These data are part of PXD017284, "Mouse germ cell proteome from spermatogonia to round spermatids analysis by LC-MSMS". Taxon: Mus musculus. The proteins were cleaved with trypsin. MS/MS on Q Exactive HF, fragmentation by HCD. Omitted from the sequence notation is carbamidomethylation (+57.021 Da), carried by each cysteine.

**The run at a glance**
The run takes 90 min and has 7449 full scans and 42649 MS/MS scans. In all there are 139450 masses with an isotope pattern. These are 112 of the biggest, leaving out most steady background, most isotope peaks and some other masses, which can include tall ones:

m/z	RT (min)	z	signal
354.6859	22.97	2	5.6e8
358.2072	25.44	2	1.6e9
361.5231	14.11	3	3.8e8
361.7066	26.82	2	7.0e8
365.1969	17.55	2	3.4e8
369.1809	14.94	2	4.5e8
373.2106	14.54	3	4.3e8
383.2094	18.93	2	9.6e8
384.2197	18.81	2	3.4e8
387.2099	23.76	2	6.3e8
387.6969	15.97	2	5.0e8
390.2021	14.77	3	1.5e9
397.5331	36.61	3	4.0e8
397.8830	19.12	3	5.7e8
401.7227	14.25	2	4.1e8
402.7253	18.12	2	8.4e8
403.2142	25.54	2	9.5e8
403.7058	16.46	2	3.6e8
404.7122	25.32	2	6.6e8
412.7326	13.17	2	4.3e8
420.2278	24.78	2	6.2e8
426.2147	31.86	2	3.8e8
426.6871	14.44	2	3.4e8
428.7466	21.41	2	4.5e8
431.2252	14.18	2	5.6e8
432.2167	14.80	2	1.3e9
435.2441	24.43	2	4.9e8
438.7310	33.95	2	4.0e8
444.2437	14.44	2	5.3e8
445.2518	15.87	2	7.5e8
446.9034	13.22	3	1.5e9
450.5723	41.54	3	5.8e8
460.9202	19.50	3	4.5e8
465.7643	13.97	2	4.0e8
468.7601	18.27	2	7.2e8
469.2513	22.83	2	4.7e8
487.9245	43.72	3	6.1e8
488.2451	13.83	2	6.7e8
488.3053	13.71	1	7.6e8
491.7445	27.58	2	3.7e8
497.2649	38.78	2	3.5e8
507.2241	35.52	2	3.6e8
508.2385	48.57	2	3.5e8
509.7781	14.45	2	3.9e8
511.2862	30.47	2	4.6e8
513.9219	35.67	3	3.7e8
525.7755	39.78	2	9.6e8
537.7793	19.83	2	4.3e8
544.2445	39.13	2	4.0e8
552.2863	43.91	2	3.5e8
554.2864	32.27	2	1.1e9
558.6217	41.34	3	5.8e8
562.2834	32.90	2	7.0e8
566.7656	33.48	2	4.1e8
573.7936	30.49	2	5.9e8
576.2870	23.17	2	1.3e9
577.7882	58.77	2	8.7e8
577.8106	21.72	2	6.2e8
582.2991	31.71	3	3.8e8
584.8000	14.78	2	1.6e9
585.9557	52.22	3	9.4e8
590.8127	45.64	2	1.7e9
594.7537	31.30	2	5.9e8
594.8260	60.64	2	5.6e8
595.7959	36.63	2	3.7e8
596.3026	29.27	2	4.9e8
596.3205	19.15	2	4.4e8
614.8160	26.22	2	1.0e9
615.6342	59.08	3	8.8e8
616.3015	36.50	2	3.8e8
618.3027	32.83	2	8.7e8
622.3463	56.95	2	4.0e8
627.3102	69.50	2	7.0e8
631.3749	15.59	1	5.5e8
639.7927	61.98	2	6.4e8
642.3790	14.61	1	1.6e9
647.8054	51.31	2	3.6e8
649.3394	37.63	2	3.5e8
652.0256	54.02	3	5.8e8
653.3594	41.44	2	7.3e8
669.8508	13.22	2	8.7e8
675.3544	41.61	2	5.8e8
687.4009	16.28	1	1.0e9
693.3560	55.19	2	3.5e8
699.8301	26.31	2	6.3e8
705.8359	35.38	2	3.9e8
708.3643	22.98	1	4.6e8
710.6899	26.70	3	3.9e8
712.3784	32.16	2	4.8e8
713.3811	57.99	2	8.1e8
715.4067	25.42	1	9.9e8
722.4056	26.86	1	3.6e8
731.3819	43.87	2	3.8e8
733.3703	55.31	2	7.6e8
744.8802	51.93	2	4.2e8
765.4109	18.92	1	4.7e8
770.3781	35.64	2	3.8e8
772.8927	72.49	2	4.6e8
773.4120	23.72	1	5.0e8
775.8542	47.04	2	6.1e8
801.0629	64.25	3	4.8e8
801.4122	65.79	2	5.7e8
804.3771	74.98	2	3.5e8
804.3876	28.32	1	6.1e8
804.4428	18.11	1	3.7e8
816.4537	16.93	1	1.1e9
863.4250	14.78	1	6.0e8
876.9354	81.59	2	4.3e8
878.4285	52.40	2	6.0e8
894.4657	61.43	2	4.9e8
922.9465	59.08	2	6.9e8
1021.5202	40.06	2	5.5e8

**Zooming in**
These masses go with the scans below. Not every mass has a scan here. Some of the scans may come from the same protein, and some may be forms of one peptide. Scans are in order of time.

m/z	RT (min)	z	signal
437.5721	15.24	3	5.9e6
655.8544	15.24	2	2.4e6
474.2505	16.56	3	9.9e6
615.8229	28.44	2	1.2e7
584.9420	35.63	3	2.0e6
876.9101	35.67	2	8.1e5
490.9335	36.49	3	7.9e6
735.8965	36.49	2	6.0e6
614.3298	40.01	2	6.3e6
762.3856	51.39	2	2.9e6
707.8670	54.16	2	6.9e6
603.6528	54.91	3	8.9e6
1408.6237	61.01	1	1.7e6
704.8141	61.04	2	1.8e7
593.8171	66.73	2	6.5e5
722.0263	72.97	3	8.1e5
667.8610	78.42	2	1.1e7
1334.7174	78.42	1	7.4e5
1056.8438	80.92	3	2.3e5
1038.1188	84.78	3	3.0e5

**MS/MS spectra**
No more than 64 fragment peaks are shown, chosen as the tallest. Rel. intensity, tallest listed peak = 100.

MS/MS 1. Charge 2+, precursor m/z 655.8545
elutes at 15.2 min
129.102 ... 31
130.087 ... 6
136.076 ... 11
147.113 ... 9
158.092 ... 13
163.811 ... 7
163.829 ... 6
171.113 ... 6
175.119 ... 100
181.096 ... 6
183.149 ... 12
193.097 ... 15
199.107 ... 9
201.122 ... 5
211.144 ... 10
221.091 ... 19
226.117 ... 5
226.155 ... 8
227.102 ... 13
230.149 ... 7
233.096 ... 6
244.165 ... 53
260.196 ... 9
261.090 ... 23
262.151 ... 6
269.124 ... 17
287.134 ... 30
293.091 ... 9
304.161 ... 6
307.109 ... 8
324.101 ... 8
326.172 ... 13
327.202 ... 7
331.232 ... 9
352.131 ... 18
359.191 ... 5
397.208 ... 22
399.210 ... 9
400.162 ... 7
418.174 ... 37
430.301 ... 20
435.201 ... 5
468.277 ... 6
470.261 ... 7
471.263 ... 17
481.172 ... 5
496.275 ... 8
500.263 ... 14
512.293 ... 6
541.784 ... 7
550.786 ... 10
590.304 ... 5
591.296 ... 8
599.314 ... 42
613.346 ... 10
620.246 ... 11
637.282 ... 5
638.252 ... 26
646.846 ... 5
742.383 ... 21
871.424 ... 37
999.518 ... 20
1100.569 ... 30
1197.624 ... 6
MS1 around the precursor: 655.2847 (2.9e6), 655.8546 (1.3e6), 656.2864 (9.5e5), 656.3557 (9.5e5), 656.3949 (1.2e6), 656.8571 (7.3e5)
Best candidate: LPTKEETIHSR (very strong)
Ions assigned: y1 at 175.119, y10 2+ at 599.314, y7 at 871.424, y9 at 1100.569, y6 at 742.383, y8 at 999.518, y8 2+ at 500.263, y1-NH3 at 158.092, a2 at 183.149, y9 2+ at 550.786, y5 at 613.346, b2 at 211.144, y3 at 399.210, internal-PTK at 327.202, y9-H2O 2+ at 541.784, y10 at 1197.624, y2 at 262.151, y4 at 512.293, prec-H2O 2+ at 646.846, y10-H2O 2+ at 590.304, internal-TKE at 359.191

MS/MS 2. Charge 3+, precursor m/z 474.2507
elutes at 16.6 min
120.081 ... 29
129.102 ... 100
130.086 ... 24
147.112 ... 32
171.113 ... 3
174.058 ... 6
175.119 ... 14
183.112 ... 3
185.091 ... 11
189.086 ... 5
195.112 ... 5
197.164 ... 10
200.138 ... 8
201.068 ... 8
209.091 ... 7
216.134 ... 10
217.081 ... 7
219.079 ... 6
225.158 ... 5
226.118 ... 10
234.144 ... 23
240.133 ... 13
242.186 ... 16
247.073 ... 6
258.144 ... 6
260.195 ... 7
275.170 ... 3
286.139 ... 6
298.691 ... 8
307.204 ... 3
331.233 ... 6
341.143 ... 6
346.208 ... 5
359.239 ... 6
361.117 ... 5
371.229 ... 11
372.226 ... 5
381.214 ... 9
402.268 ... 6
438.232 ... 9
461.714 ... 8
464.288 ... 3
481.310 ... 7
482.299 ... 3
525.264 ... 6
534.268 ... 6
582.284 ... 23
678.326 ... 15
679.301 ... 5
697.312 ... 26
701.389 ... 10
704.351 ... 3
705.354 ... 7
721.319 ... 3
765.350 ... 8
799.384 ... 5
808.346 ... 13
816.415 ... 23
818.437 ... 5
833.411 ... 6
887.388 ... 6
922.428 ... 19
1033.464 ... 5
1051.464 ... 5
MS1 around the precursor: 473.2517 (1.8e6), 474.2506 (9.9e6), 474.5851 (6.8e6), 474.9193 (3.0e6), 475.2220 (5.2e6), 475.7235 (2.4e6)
Best candidate: KLKEPQDGSGFSK (very strong)
Ions assigned: y1-H2O at 129.102, y1 at 147.112, imm. F at 120.081, y7 at 697.312, y1-NH3 at 130.086, y6 at 582.284, y2 at 234.144, y9 at 922.428, b2 at 242.186, internal-KE-H2O at 240.133, y8-NH3 at 808.346, internal-LKE at 371.229, internal-PQ at 226.118, y2-H2O at 216.134, y3 at 381.214, y4 at 438.232, b5 2+ at 298.691, y9 2+ at 461.714, b4-H2O at 481.310, internal-KE at 258.144, y5 at 525.264, internal-PQD at 341.143, y7-H2O at 679.301, b2-NH3 at 225.158, y10 at 1051.464, y10-H2O at 1033.464, b4-NH3 at 482.299
Probably mixed in: MDNNAAAIK [z=2] - b2 at 247.073, y2 at 260.195, y3 at 331.233, b3 at 361.117, y4 at 402.268, y7 at 701.389, y8 at 816.415

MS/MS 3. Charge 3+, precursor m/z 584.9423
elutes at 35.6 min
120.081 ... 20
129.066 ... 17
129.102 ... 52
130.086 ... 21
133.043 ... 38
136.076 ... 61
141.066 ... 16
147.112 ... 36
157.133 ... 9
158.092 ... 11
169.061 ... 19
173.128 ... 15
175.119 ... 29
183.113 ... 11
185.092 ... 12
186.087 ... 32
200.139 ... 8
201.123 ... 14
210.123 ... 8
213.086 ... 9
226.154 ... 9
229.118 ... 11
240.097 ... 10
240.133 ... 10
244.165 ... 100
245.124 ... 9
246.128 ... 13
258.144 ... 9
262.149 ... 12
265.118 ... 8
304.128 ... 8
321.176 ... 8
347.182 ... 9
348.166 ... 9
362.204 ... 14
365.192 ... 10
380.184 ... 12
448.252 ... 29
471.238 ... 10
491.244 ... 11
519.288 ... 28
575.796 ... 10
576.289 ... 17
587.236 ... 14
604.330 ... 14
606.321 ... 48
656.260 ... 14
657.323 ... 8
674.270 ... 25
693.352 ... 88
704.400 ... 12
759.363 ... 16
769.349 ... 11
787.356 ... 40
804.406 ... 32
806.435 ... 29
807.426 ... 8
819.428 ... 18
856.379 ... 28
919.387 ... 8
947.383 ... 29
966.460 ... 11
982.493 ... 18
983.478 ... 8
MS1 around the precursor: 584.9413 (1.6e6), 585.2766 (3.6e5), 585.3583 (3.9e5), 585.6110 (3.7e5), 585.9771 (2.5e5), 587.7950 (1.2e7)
Best candidate: EGREDSLCLSSASVSR (very strong)
Ions assigned: y7 at 693.352, y6 at 606.321, b7 at 787.356, imm. C(cam) at 133.043, y1 at 175.119, b8 at 947.383, y8 at 806.435, y4 at 448.252, y5 at 519.288, b6 at 674.270, b2-H2O at 169.061, a7 at 759.363, b5 at 587.236, b6-H2O at 656.260, y2 at 262.149, b7-H2O at 769.349, y1-NH3 at 158.092, y9 at 966.460, internal-ASV-H2O at 240.133, y7 2+ at 347.182, y2-NH3 at 245.124, internal-ASV at 258.144, a8 at 919.387

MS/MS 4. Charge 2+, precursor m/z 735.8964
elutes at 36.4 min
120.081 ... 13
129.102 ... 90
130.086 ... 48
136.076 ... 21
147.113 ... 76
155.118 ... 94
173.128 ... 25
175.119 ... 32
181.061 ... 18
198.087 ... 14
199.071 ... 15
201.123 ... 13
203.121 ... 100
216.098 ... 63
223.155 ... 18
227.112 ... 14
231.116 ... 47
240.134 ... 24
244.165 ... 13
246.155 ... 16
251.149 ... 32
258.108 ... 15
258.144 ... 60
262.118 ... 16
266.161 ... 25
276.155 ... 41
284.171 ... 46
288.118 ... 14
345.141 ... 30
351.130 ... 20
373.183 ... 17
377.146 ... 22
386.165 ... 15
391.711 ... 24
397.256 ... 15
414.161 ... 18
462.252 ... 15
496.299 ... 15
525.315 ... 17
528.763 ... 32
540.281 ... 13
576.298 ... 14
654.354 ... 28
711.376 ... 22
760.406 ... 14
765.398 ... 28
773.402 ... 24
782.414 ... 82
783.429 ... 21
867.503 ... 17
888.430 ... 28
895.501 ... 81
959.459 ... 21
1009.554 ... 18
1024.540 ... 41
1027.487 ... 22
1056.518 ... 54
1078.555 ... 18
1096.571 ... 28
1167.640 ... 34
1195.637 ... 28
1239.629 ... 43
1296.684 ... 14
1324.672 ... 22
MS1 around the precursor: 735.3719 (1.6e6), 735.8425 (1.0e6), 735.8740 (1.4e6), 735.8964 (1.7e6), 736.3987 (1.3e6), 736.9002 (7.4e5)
Best candidate: SREPLQAINSVEK (very strong)
Ions assigned: y1-H2O at 129.102, b7 at 782.414, b8 at 895.501, y1 at 147.113, y2-H2O at 258.144, y1-NH3 at 130.086, y2 at 276.155, a11 at 1167.640, b7-NH3 at 765.398, b11 at 1195.637, b10 at 1096.571, b7 2+ at 391.711, b12 at 1324.672, b6 at 711.376, b9 at 1009.554, b10-H2O at 1078.555, b3 at 373.183, a8 at 867.503, y4 at 462.252, b2-NH3 at 227.112, a12 at 1296.684, y5 at 576.298, b10-NH3 2+ at 540.281
Probably mixed in: VMSQEIQEQLHK [z=2] - b2 at 231.116, y2 at 284.171, y3 at 397.256, y4 at 525.315, y5 at 654.354, y8 at 1024.540, y10 at 1239.629

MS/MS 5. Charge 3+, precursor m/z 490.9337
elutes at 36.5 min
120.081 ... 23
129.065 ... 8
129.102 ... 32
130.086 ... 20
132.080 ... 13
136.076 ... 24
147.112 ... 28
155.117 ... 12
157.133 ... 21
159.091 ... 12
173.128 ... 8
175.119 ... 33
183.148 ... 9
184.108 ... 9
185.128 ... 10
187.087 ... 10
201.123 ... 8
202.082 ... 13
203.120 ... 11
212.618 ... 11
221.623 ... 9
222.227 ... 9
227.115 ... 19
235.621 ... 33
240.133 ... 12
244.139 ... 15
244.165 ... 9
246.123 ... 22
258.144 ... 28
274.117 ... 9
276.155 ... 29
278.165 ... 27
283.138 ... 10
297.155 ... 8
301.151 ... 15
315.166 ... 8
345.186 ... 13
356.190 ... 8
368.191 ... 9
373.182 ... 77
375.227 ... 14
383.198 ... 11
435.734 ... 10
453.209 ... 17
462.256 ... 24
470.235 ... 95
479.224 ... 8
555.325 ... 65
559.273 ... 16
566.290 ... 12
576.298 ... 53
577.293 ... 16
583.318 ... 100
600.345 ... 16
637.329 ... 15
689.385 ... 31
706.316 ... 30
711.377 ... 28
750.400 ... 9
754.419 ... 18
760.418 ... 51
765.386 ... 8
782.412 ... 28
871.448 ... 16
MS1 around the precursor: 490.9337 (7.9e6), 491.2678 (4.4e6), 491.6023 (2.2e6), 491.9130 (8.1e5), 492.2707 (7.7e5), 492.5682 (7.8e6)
The same neutral mass as scan 4, at another charge and at about the same time. Shared peaks include that scan's b3, b6, b7, y1, y2, y4 and y5.
Best candidate: SREPLQAINSVEK (very strong)
Ions assigned: b5 at 583.318, b4 at 470.235, b3 at 373.182, a5 at 555.325, y5 at 576.298, y7 at 760.418, b4 2+ at 235.621, y1-H2O at 129.102, y6 at 689.385, y2 at 276.155, y1 at 147.112, b7 at 782.412, y2-H2O at 258.144, b6 at 711.377, y4 at 462.256, internal-AI-CO at 157.133, y1-NH3 at 130.086, b2-NH3 at 227.115, a7 at 754.419, b4-NH3 at 453.209, y8-NH3 at 871.448, y5-NH3 at 559.273, b2 at 244.139, internal-NSV at 301.151, y3 at 375.227, internal-NS at 202.082, a3 at 345.186, b5-NH3 at 566.290, b7-NH3 2+ at 383.198, internal-AI at 185.128, y8-H2O 2+ at 435.734, internal-NSV-H2O at 283.138, internal-INS at 315.166, b7-NH3 at 765.386, b6 2+ at 356.190, internal-INS-H2O at 297.155

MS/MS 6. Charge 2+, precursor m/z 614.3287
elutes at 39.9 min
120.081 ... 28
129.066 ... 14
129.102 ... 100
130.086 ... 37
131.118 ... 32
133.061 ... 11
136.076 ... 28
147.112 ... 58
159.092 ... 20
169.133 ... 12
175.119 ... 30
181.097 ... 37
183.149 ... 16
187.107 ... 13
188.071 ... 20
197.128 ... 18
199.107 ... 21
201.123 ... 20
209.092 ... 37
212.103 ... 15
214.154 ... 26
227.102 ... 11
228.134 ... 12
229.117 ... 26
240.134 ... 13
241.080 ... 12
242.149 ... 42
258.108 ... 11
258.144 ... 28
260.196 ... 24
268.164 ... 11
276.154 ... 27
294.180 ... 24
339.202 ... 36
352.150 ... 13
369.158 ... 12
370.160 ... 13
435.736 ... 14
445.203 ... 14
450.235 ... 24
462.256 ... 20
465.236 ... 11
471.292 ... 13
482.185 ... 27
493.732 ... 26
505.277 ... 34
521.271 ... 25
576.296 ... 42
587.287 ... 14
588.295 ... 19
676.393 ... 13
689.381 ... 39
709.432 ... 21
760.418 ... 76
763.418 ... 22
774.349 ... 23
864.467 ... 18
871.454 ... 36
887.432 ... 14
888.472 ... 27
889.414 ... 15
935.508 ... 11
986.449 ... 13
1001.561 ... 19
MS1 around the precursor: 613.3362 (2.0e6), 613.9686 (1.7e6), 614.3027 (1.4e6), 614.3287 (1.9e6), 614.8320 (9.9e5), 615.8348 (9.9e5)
Relative to scan 4, this peptide measures about 243.14 Da lighter. Recurring here: scan 4's y1, y2, y4 and y5.
Best candidate: EPLQAINSVEK (very strong)
Ions assigned: y1-H2O at 129.102, y7 at 760.418, y1 at 147.112, y5 at 576.296, y6 at 689.381, b2-H2O at 209.092, y1-NH3 at 130.086, y8-NH3 at 871.454, internal-PLQ at 339.202, y2-H2O at 258.144, y8 at 888.472, y2 at 276.154, b5-H2O at 521.271, b4-H2O at 450.235, a2 at 199.107, y4 at 462.256, y9 at 1001.561, y8-H2O 2+ at 435.736, b2 at 227.102

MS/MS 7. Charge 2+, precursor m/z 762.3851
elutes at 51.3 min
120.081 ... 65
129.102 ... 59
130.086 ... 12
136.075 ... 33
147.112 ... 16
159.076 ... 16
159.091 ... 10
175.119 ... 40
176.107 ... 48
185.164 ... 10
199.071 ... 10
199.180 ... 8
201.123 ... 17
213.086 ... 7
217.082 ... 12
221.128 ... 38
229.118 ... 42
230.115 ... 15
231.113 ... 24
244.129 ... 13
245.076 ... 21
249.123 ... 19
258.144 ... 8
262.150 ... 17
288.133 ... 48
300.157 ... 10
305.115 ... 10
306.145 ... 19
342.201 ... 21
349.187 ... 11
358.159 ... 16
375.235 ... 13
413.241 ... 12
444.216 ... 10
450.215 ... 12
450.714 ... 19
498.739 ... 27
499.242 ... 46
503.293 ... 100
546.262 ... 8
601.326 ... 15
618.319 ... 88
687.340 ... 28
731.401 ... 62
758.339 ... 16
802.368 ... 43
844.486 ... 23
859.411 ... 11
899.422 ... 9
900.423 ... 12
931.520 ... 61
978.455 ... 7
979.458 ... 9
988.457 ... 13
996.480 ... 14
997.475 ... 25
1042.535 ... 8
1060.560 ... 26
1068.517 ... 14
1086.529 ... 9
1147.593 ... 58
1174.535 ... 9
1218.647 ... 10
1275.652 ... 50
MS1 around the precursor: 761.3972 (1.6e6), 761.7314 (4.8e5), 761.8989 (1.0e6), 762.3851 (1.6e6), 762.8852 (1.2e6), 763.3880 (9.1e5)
Best candidate: FTGASESLIN[+0.9840]QISR (very strong)
Ions assigned: y4 at 503.293, y5 at 618.319, imm. F at 120.081, y6 at 731.401, y8 at 931.520, y10 at 1147.593, y12 at 1275.652, b3-H2O at 288.133, internal-IN[+0.9840] at 229.118, y1 at 175.119, a2 at 221.128, y9 at 1060.560, b2-H2O at 231.113, y7 at 844.486, internal-LIN[+0.9840] at 342.201, b3 at 306.145, b2 at 249.123, internal-SL at 201.123, y2 at 262.150, internal-TG at 159.076, internal-TGA at 230.115, y3 at 375.235, internal-SE at 217.082, internal-SE-H2O at 199.071

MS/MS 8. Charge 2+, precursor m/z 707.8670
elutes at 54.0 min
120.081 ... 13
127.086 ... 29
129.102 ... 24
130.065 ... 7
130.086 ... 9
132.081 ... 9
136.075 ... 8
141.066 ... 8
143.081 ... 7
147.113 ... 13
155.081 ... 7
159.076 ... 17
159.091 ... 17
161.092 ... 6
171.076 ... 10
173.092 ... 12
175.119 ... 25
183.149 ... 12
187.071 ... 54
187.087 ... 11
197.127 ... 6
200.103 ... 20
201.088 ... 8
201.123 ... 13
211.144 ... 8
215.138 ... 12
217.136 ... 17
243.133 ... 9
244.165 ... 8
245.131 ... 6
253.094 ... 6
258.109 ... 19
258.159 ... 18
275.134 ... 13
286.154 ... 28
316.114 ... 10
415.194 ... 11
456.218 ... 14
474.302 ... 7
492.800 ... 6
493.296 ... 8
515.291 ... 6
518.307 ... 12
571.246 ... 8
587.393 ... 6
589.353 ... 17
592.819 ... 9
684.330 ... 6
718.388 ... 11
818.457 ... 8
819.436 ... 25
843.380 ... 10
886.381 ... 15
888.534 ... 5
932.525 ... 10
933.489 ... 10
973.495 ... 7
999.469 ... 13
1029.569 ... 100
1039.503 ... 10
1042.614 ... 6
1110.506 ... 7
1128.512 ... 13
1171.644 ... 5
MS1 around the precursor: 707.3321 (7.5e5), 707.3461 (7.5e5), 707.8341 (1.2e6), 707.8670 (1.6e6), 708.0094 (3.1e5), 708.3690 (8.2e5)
Best candidate: GEAQPLTEAPFVR (very strong)
Ions assigned: y9 at 1029.569, b2 at 187.071, y1 at 175.119, y7 at 819.436, b3 at 258.109, y5 at 589.353, a2 at 159.076, imm. F at 120.081, y4 at 518.307, y6 at 718.388, y8 at 932.525, y9 2+ at 515.291
Probably mixed in: VWELSDIDHDGK [z=2] - y1 at 147.113, b2 at 286.154, b3 at 415.194, y4 at 456.218, y5 at 571.246, y6 at 684.330, y9 at 999.469, y10 at 1128.512

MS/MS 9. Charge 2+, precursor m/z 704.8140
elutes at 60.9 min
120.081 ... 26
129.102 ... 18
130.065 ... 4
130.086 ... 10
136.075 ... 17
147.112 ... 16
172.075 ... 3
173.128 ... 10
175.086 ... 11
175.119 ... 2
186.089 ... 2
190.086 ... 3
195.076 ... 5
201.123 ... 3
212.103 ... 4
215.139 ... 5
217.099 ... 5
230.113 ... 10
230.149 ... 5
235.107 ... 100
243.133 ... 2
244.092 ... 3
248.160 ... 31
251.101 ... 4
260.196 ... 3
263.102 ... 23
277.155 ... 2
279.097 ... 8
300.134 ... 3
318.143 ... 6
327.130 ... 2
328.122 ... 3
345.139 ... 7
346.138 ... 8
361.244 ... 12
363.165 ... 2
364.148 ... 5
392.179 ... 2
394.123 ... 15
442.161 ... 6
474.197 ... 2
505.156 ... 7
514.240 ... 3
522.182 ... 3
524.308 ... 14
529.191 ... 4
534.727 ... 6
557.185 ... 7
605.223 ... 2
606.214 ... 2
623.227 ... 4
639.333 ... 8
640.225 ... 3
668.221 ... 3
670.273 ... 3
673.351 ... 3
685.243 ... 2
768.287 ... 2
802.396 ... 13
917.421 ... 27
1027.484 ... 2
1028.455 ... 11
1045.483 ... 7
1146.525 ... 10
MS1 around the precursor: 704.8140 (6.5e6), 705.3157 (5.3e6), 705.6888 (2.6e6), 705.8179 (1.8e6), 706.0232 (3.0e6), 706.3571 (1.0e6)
Best candidate: DFTQDYDYITK (very strong)
Ions assigned: a2 at 235.107, y2 at 248.160, y7 at 917.421, imm. F at 120.081, b2 at 263.102, y1-H2O at 129.102, imm. Y at 136.075, y1 at 147.112, internal-DYD at 394.123, y4 at 524.308, y6 at 802.396, y3 at 361.244, y8-NH3 at 1028.455, internal-TQ at 230.113, y9 at 1146.525, y1-NH3 at 130.086, y5 at 639.333, internal-DY at 279.097, b3-H2O at 346.138, internal-DYDY at 557.185, internal-TQD at 345.139, y8 at 1045.483, internal-YDY at 442.161, internal-IT at 215.139, y2-H2O at 230.149, b3 at 364.148, internal-TQ-H2O at 212.103, internal-DY-CO at 251.101, internal-QD at 244.092, y8-H2O 2+ at 514.240, internal-QDYD at 522.182, internal-DYI at 392.179, internal-TQD-H2O at 327.130, internal-YI at 277.155, b4-H2O at 474.197

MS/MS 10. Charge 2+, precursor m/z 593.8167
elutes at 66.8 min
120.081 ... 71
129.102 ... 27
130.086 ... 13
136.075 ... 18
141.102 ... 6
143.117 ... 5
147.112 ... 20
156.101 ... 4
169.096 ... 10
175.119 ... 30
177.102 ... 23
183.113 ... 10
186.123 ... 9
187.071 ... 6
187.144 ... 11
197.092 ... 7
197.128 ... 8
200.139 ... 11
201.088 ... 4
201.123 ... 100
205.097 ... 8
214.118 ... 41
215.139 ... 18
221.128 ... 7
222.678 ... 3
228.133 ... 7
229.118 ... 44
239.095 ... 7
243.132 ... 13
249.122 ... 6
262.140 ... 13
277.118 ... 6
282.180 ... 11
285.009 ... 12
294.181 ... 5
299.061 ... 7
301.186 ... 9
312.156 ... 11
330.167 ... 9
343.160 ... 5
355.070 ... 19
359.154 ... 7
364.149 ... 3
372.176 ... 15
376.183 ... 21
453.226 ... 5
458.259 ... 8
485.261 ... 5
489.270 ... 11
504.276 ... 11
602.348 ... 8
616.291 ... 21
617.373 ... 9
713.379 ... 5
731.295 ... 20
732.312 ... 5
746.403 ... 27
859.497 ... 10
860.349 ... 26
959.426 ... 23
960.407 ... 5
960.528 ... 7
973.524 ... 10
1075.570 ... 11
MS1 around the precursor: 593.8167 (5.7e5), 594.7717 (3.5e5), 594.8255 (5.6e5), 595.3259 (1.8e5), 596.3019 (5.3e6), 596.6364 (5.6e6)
Best candidate: VNIEELINDK (very strong)
Ions assigned: b2 at 214.118, y1-H2O at 129.102, y3 at 376.183, y1 at 147.112, y1-NH3 at 130.086, y2 at 262.140, y4 at 489.270, y8 at 973.524, a2 at 186.123, y5 at 602.348, b2-NH3 at 197.092, y3-NH3 at 359.154, y6-H2O at 713.379

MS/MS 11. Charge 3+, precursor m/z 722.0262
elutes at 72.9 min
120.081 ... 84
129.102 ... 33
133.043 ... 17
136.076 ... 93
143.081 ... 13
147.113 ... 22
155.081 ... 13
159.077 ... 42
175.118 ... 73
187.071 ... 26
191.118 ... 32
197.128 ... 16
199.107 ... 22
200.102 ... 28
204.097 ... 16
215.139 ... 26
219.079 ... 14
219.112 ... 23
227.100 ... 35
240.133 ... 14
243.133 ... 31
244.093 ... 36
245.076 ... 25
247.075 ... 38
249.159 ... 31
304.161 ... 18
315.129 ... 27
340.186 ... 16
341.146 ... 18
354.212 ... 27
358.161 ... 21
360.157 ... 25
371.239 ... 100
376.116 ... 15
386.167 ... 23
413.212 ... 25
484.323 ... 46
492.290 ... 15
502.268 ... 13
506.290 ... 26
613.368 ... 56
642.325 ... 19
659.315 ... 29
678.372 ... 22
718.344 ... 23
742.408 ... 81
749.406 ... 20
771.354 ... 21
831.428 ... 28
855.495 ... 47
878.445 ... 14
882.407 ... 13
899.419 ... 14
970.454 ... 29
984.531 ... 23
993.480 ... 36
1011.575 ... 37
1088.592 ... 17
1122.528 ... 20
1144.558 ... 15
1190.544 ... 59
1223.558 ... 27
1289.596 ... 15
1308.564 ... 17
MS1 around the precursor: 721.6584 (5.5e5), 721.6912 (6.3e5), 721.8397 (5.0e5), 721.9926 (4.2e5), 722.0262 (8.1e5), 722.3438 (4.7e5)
Best candidate: KELMSELTSCELEEIPVR isolated at M+1 (very strong)
Ions assigned: y3 at 371.239, y6 at 742.408, y1 at 175.118, y5 at 613.368, y7 at 855.495, y4 at 484.323, b7 at 831.428, y3-NH3 at 354.212, y8 at 984.531, b6 at 718.344, b11 at 1308.564, imm. C(cam) at 133.043, internal-EIP at 340.186, y9 at 1144.558, b2-H2O at 240.133, b4 at 502.268

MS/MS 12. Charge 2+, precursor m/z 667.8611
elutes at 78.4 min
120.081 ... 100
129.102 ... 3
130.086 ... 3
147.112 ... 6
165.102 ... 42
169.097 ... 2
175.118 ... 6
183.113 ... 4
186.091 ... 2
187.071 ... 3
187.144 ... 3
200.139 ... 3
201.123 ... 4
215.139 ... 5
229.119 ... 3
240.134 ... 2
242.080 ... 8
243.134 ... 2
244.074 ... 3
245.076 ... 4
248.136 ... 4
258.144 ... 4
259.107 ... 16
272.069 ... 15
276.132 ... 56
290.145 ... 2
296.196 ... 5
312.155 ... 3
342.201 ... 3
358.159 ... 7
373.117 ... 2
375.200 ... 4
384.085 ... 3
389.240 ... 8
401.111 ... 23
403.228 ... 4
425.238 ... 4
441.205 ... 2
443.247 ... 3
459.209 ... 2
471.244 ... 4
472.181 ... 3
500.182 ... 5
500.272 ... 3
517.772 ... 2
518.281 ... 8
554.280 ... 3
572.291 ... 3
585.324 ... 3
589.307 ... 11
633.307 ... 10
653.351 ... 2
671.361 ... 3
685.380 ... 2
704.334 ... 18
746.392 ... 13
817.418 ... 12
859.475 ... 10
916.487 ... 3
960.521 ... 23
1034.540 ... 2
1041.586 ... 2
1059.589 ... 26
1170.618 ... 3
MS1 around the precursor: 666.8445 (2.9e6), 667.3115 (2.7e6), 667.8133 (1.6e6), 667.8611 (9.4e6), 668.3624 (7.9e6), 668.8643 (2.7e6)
Best candidate: FQVTLLDELEK (very strong)
Ions assigned: imm. F at 120.081, b2 at 276.132, y8 at 960.521, b2-NH3 at 259.107, y6 at 746.392, y5 at 633.307, y7 at 859.475, y3 at 389.240, y4 at 518.281, internal-LDE at 358.159, y1 at 147.112, internal-TL at 215.139, internal-VT at 201.123, b3 at 375.200, internal-DE at 245.076, internal-LLDE at 471.244, y2-H2O at 258.144, internal-VT-H2O at 183.113, a2 at 248.136, internal-TLLD at 443.247, y1-H2O at 129.102, internal-LD at 229.119, y10-H2O 2+ at 585.324, internal-TL-CO at 187.144, y4-H2O at 500.272, y1-NH3 at 130.086, internal-LLD at 342.201, internal-EL at 243.134, y9-H2O at 1041.586

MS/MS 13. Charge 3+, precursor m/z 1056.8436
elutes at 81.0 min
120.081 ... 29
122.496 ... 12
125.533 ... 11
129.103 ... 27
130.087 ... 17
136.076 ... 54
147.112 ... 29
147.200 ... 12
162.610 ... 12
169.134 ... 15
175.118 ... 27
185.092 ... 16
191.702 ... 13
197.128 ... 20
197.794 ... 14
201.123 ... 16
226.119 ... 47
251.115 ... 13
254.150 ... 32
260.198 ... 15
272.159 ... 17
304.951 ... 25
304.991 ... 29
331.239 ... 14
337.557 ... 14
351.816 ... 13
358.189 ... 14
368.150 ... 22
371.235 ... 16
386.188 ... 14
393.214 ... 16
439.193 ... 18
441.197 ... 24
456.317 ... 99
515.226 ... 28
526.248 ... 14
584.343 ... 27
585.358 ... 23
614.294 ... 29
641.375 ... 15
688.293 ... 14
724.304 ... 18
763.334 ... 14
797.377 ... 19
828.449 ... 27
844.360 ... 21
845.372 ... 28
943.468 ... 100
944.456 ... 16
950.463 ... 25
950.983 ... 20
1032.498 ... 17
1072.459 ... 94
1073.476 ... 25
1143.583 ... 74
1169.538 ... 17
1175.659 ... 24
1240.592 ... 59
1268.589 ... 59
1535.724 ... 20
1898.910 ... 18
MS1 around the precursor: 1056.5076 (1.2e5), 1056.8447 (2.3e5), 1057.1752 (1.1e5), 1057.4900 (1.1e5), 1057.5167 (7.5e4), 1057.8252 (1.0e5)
Best candidate: ATVVNVTSECPLDDVYNFSLN[+0.9840]GADEPVIK isolated at M+1 (strong)
Ions assigned: y9 at 943.468, y4 at 456.317, y11 at 1143.583, imm. Y at 136.076, b3-H2O at 254.150, imm. F at 120.081, y1 at 147.112, b6 at 584.343, y8 at 828.449, y1-H2O at 129.103, internal-PLDD at 441.197, y5 at 585.358, y1-NH3 at 130.087, b3 at 272.159, b4 at 371.235, y2 at 260.198

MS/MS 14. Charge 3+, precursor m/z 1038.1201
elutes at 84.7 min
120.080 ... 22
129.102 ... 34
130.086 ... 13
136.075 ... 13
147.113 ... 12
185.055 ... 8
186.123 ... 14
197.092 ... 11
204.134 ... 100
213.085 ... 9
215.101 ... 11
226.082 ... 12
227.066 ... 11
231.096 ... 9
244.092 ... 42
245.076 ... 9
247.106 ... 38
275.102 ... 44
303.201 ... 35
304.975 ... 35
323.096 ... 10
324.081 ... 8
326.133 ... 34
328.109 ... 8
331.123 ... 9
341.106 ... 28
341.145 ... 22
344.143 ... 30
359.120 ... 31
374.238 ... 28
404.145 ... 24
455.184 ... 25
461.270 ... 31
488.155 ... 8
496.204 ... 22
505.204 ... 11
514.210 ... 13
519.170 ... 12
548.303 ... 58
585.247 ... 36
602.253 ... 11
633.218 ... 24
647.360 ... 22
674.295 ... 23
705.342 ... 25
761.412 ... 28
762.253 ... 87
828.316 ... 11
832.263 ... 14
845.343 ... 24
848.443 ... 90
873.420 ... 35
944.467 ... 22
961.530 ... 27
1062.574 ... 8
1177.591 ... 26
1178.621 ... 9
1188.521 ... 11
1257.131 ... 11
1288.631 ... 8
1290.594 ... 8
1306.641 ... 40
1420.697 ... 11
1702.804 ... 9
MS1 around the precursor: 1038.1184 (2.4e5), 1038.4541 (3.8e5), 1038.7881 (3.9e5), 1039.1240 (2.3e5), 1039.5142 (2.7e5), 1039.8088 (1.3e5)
Best candidate: [-17.0265]-QYEDNESPDQNFNEIEDTLSNVSSAVGK (very strong)
Ions assigned: y2 at 204.134, y9 at 848.443, b6 at 762.253, y6 at 548.303, b2 at 275.102, internal-NE at 244.092, y13 at 1306.641, a2 at 247.106, y3 at 303.201, y1-H2O at 129.102, internal-EDN at 359.120, y5 at 461.270, internal-EDN-H2O at 341.106, y4 at 374.238, y8 at 761.412, y10 at 961.530, y12 at 1177.591, internal-PDQN at 455.184, b3 at 404.145, b5 at 633.218, imm. F at 120.080, internal-PDQ at 341.145, y2-H2O at 186.123, b7-NH3 at 832.263, imm. Y at 136.075, y1-NH3 at 130.086, y1 at 147.113, internal-NE-H2O at 226.082, b4 at 519.170, internal-ED-H2O at 227.066, internal-DQNF at 505.204, internal-PDQNF at 602.253, internal-NES at 331.123, internal-ED at 245.076, internal-PD at 213.085, y11 at 1062.574, y13-H2O at 1288.631

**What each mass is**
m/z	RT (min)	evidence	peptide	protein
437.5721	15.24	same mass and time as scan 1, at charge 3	LPTKEETIHSR	Sycp2
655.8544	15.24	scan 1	LPTKEETIHSR	Sycp2
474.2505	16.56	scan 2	KLKEPQDGSGFSK	Sycp2
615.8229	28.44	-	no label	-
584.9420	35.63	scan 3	EGREDSLCLSSASVSR	Sycp2
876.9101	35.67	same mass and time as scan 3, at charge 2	EGREDSLCLSSASVSR	Sycp2
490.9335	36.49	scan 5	SREPLQAINSVEK	Sycp2
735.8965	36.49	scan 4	SREPLQAINSVEK	Sycp2
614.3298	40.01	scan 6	EPLQAINSVEK	Sycp2
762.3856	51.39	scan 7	FTGASESLIN[+0.9840]QISR	Sycp2
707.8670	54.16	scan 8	GEAQPLTEAPFVR	Cage1
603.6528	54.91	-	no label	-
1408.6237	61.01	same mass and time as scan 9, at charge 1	DFTQDYDYITK	Sycp2
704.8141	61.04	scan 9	DFTQDYDYITK	Sycp2
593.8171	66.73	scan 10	VNIEELINDK	Cage1
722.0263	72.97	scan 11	KELMSELTSCELEEIPVR isolated at M+1	Sycp2
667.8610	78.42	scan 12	FQVTLLDELEK	Sycp2
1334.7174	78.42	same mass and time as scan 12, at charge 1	FQVTLLDELEK	Sycp2
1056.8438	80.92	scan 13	ATVVNVTSECPLDDVYNFSLN[+0.9840]GADEPVIK isolated at M+1	Sycp2
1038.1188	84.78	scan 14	[-17.0265]-QYEDNESPDQNFNEIEDTLSNVSSAVGK	Sycp2

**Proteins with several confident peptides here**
- Scans 1, 2, 3, 4, 5, 6, 7, 9, 11, 12, 13 and 14: 11 peptides of Synaptonemal complex protein 2 (Sycp2, Q9CUU3). These scans cover residues 500-512, 556-583, 755-772, 780-793, 806-818, 837-865, 1026-1036, 1071-1086, 1104-1114 and 1384-1394 of its 1500 residues.
- Scans 8 and 10: 2 peptides of Cancer-associated gene 1 protein homolog (Cage1, Q5IR70). These scans cover residues 178-190 and 368-377 of its 849 residues.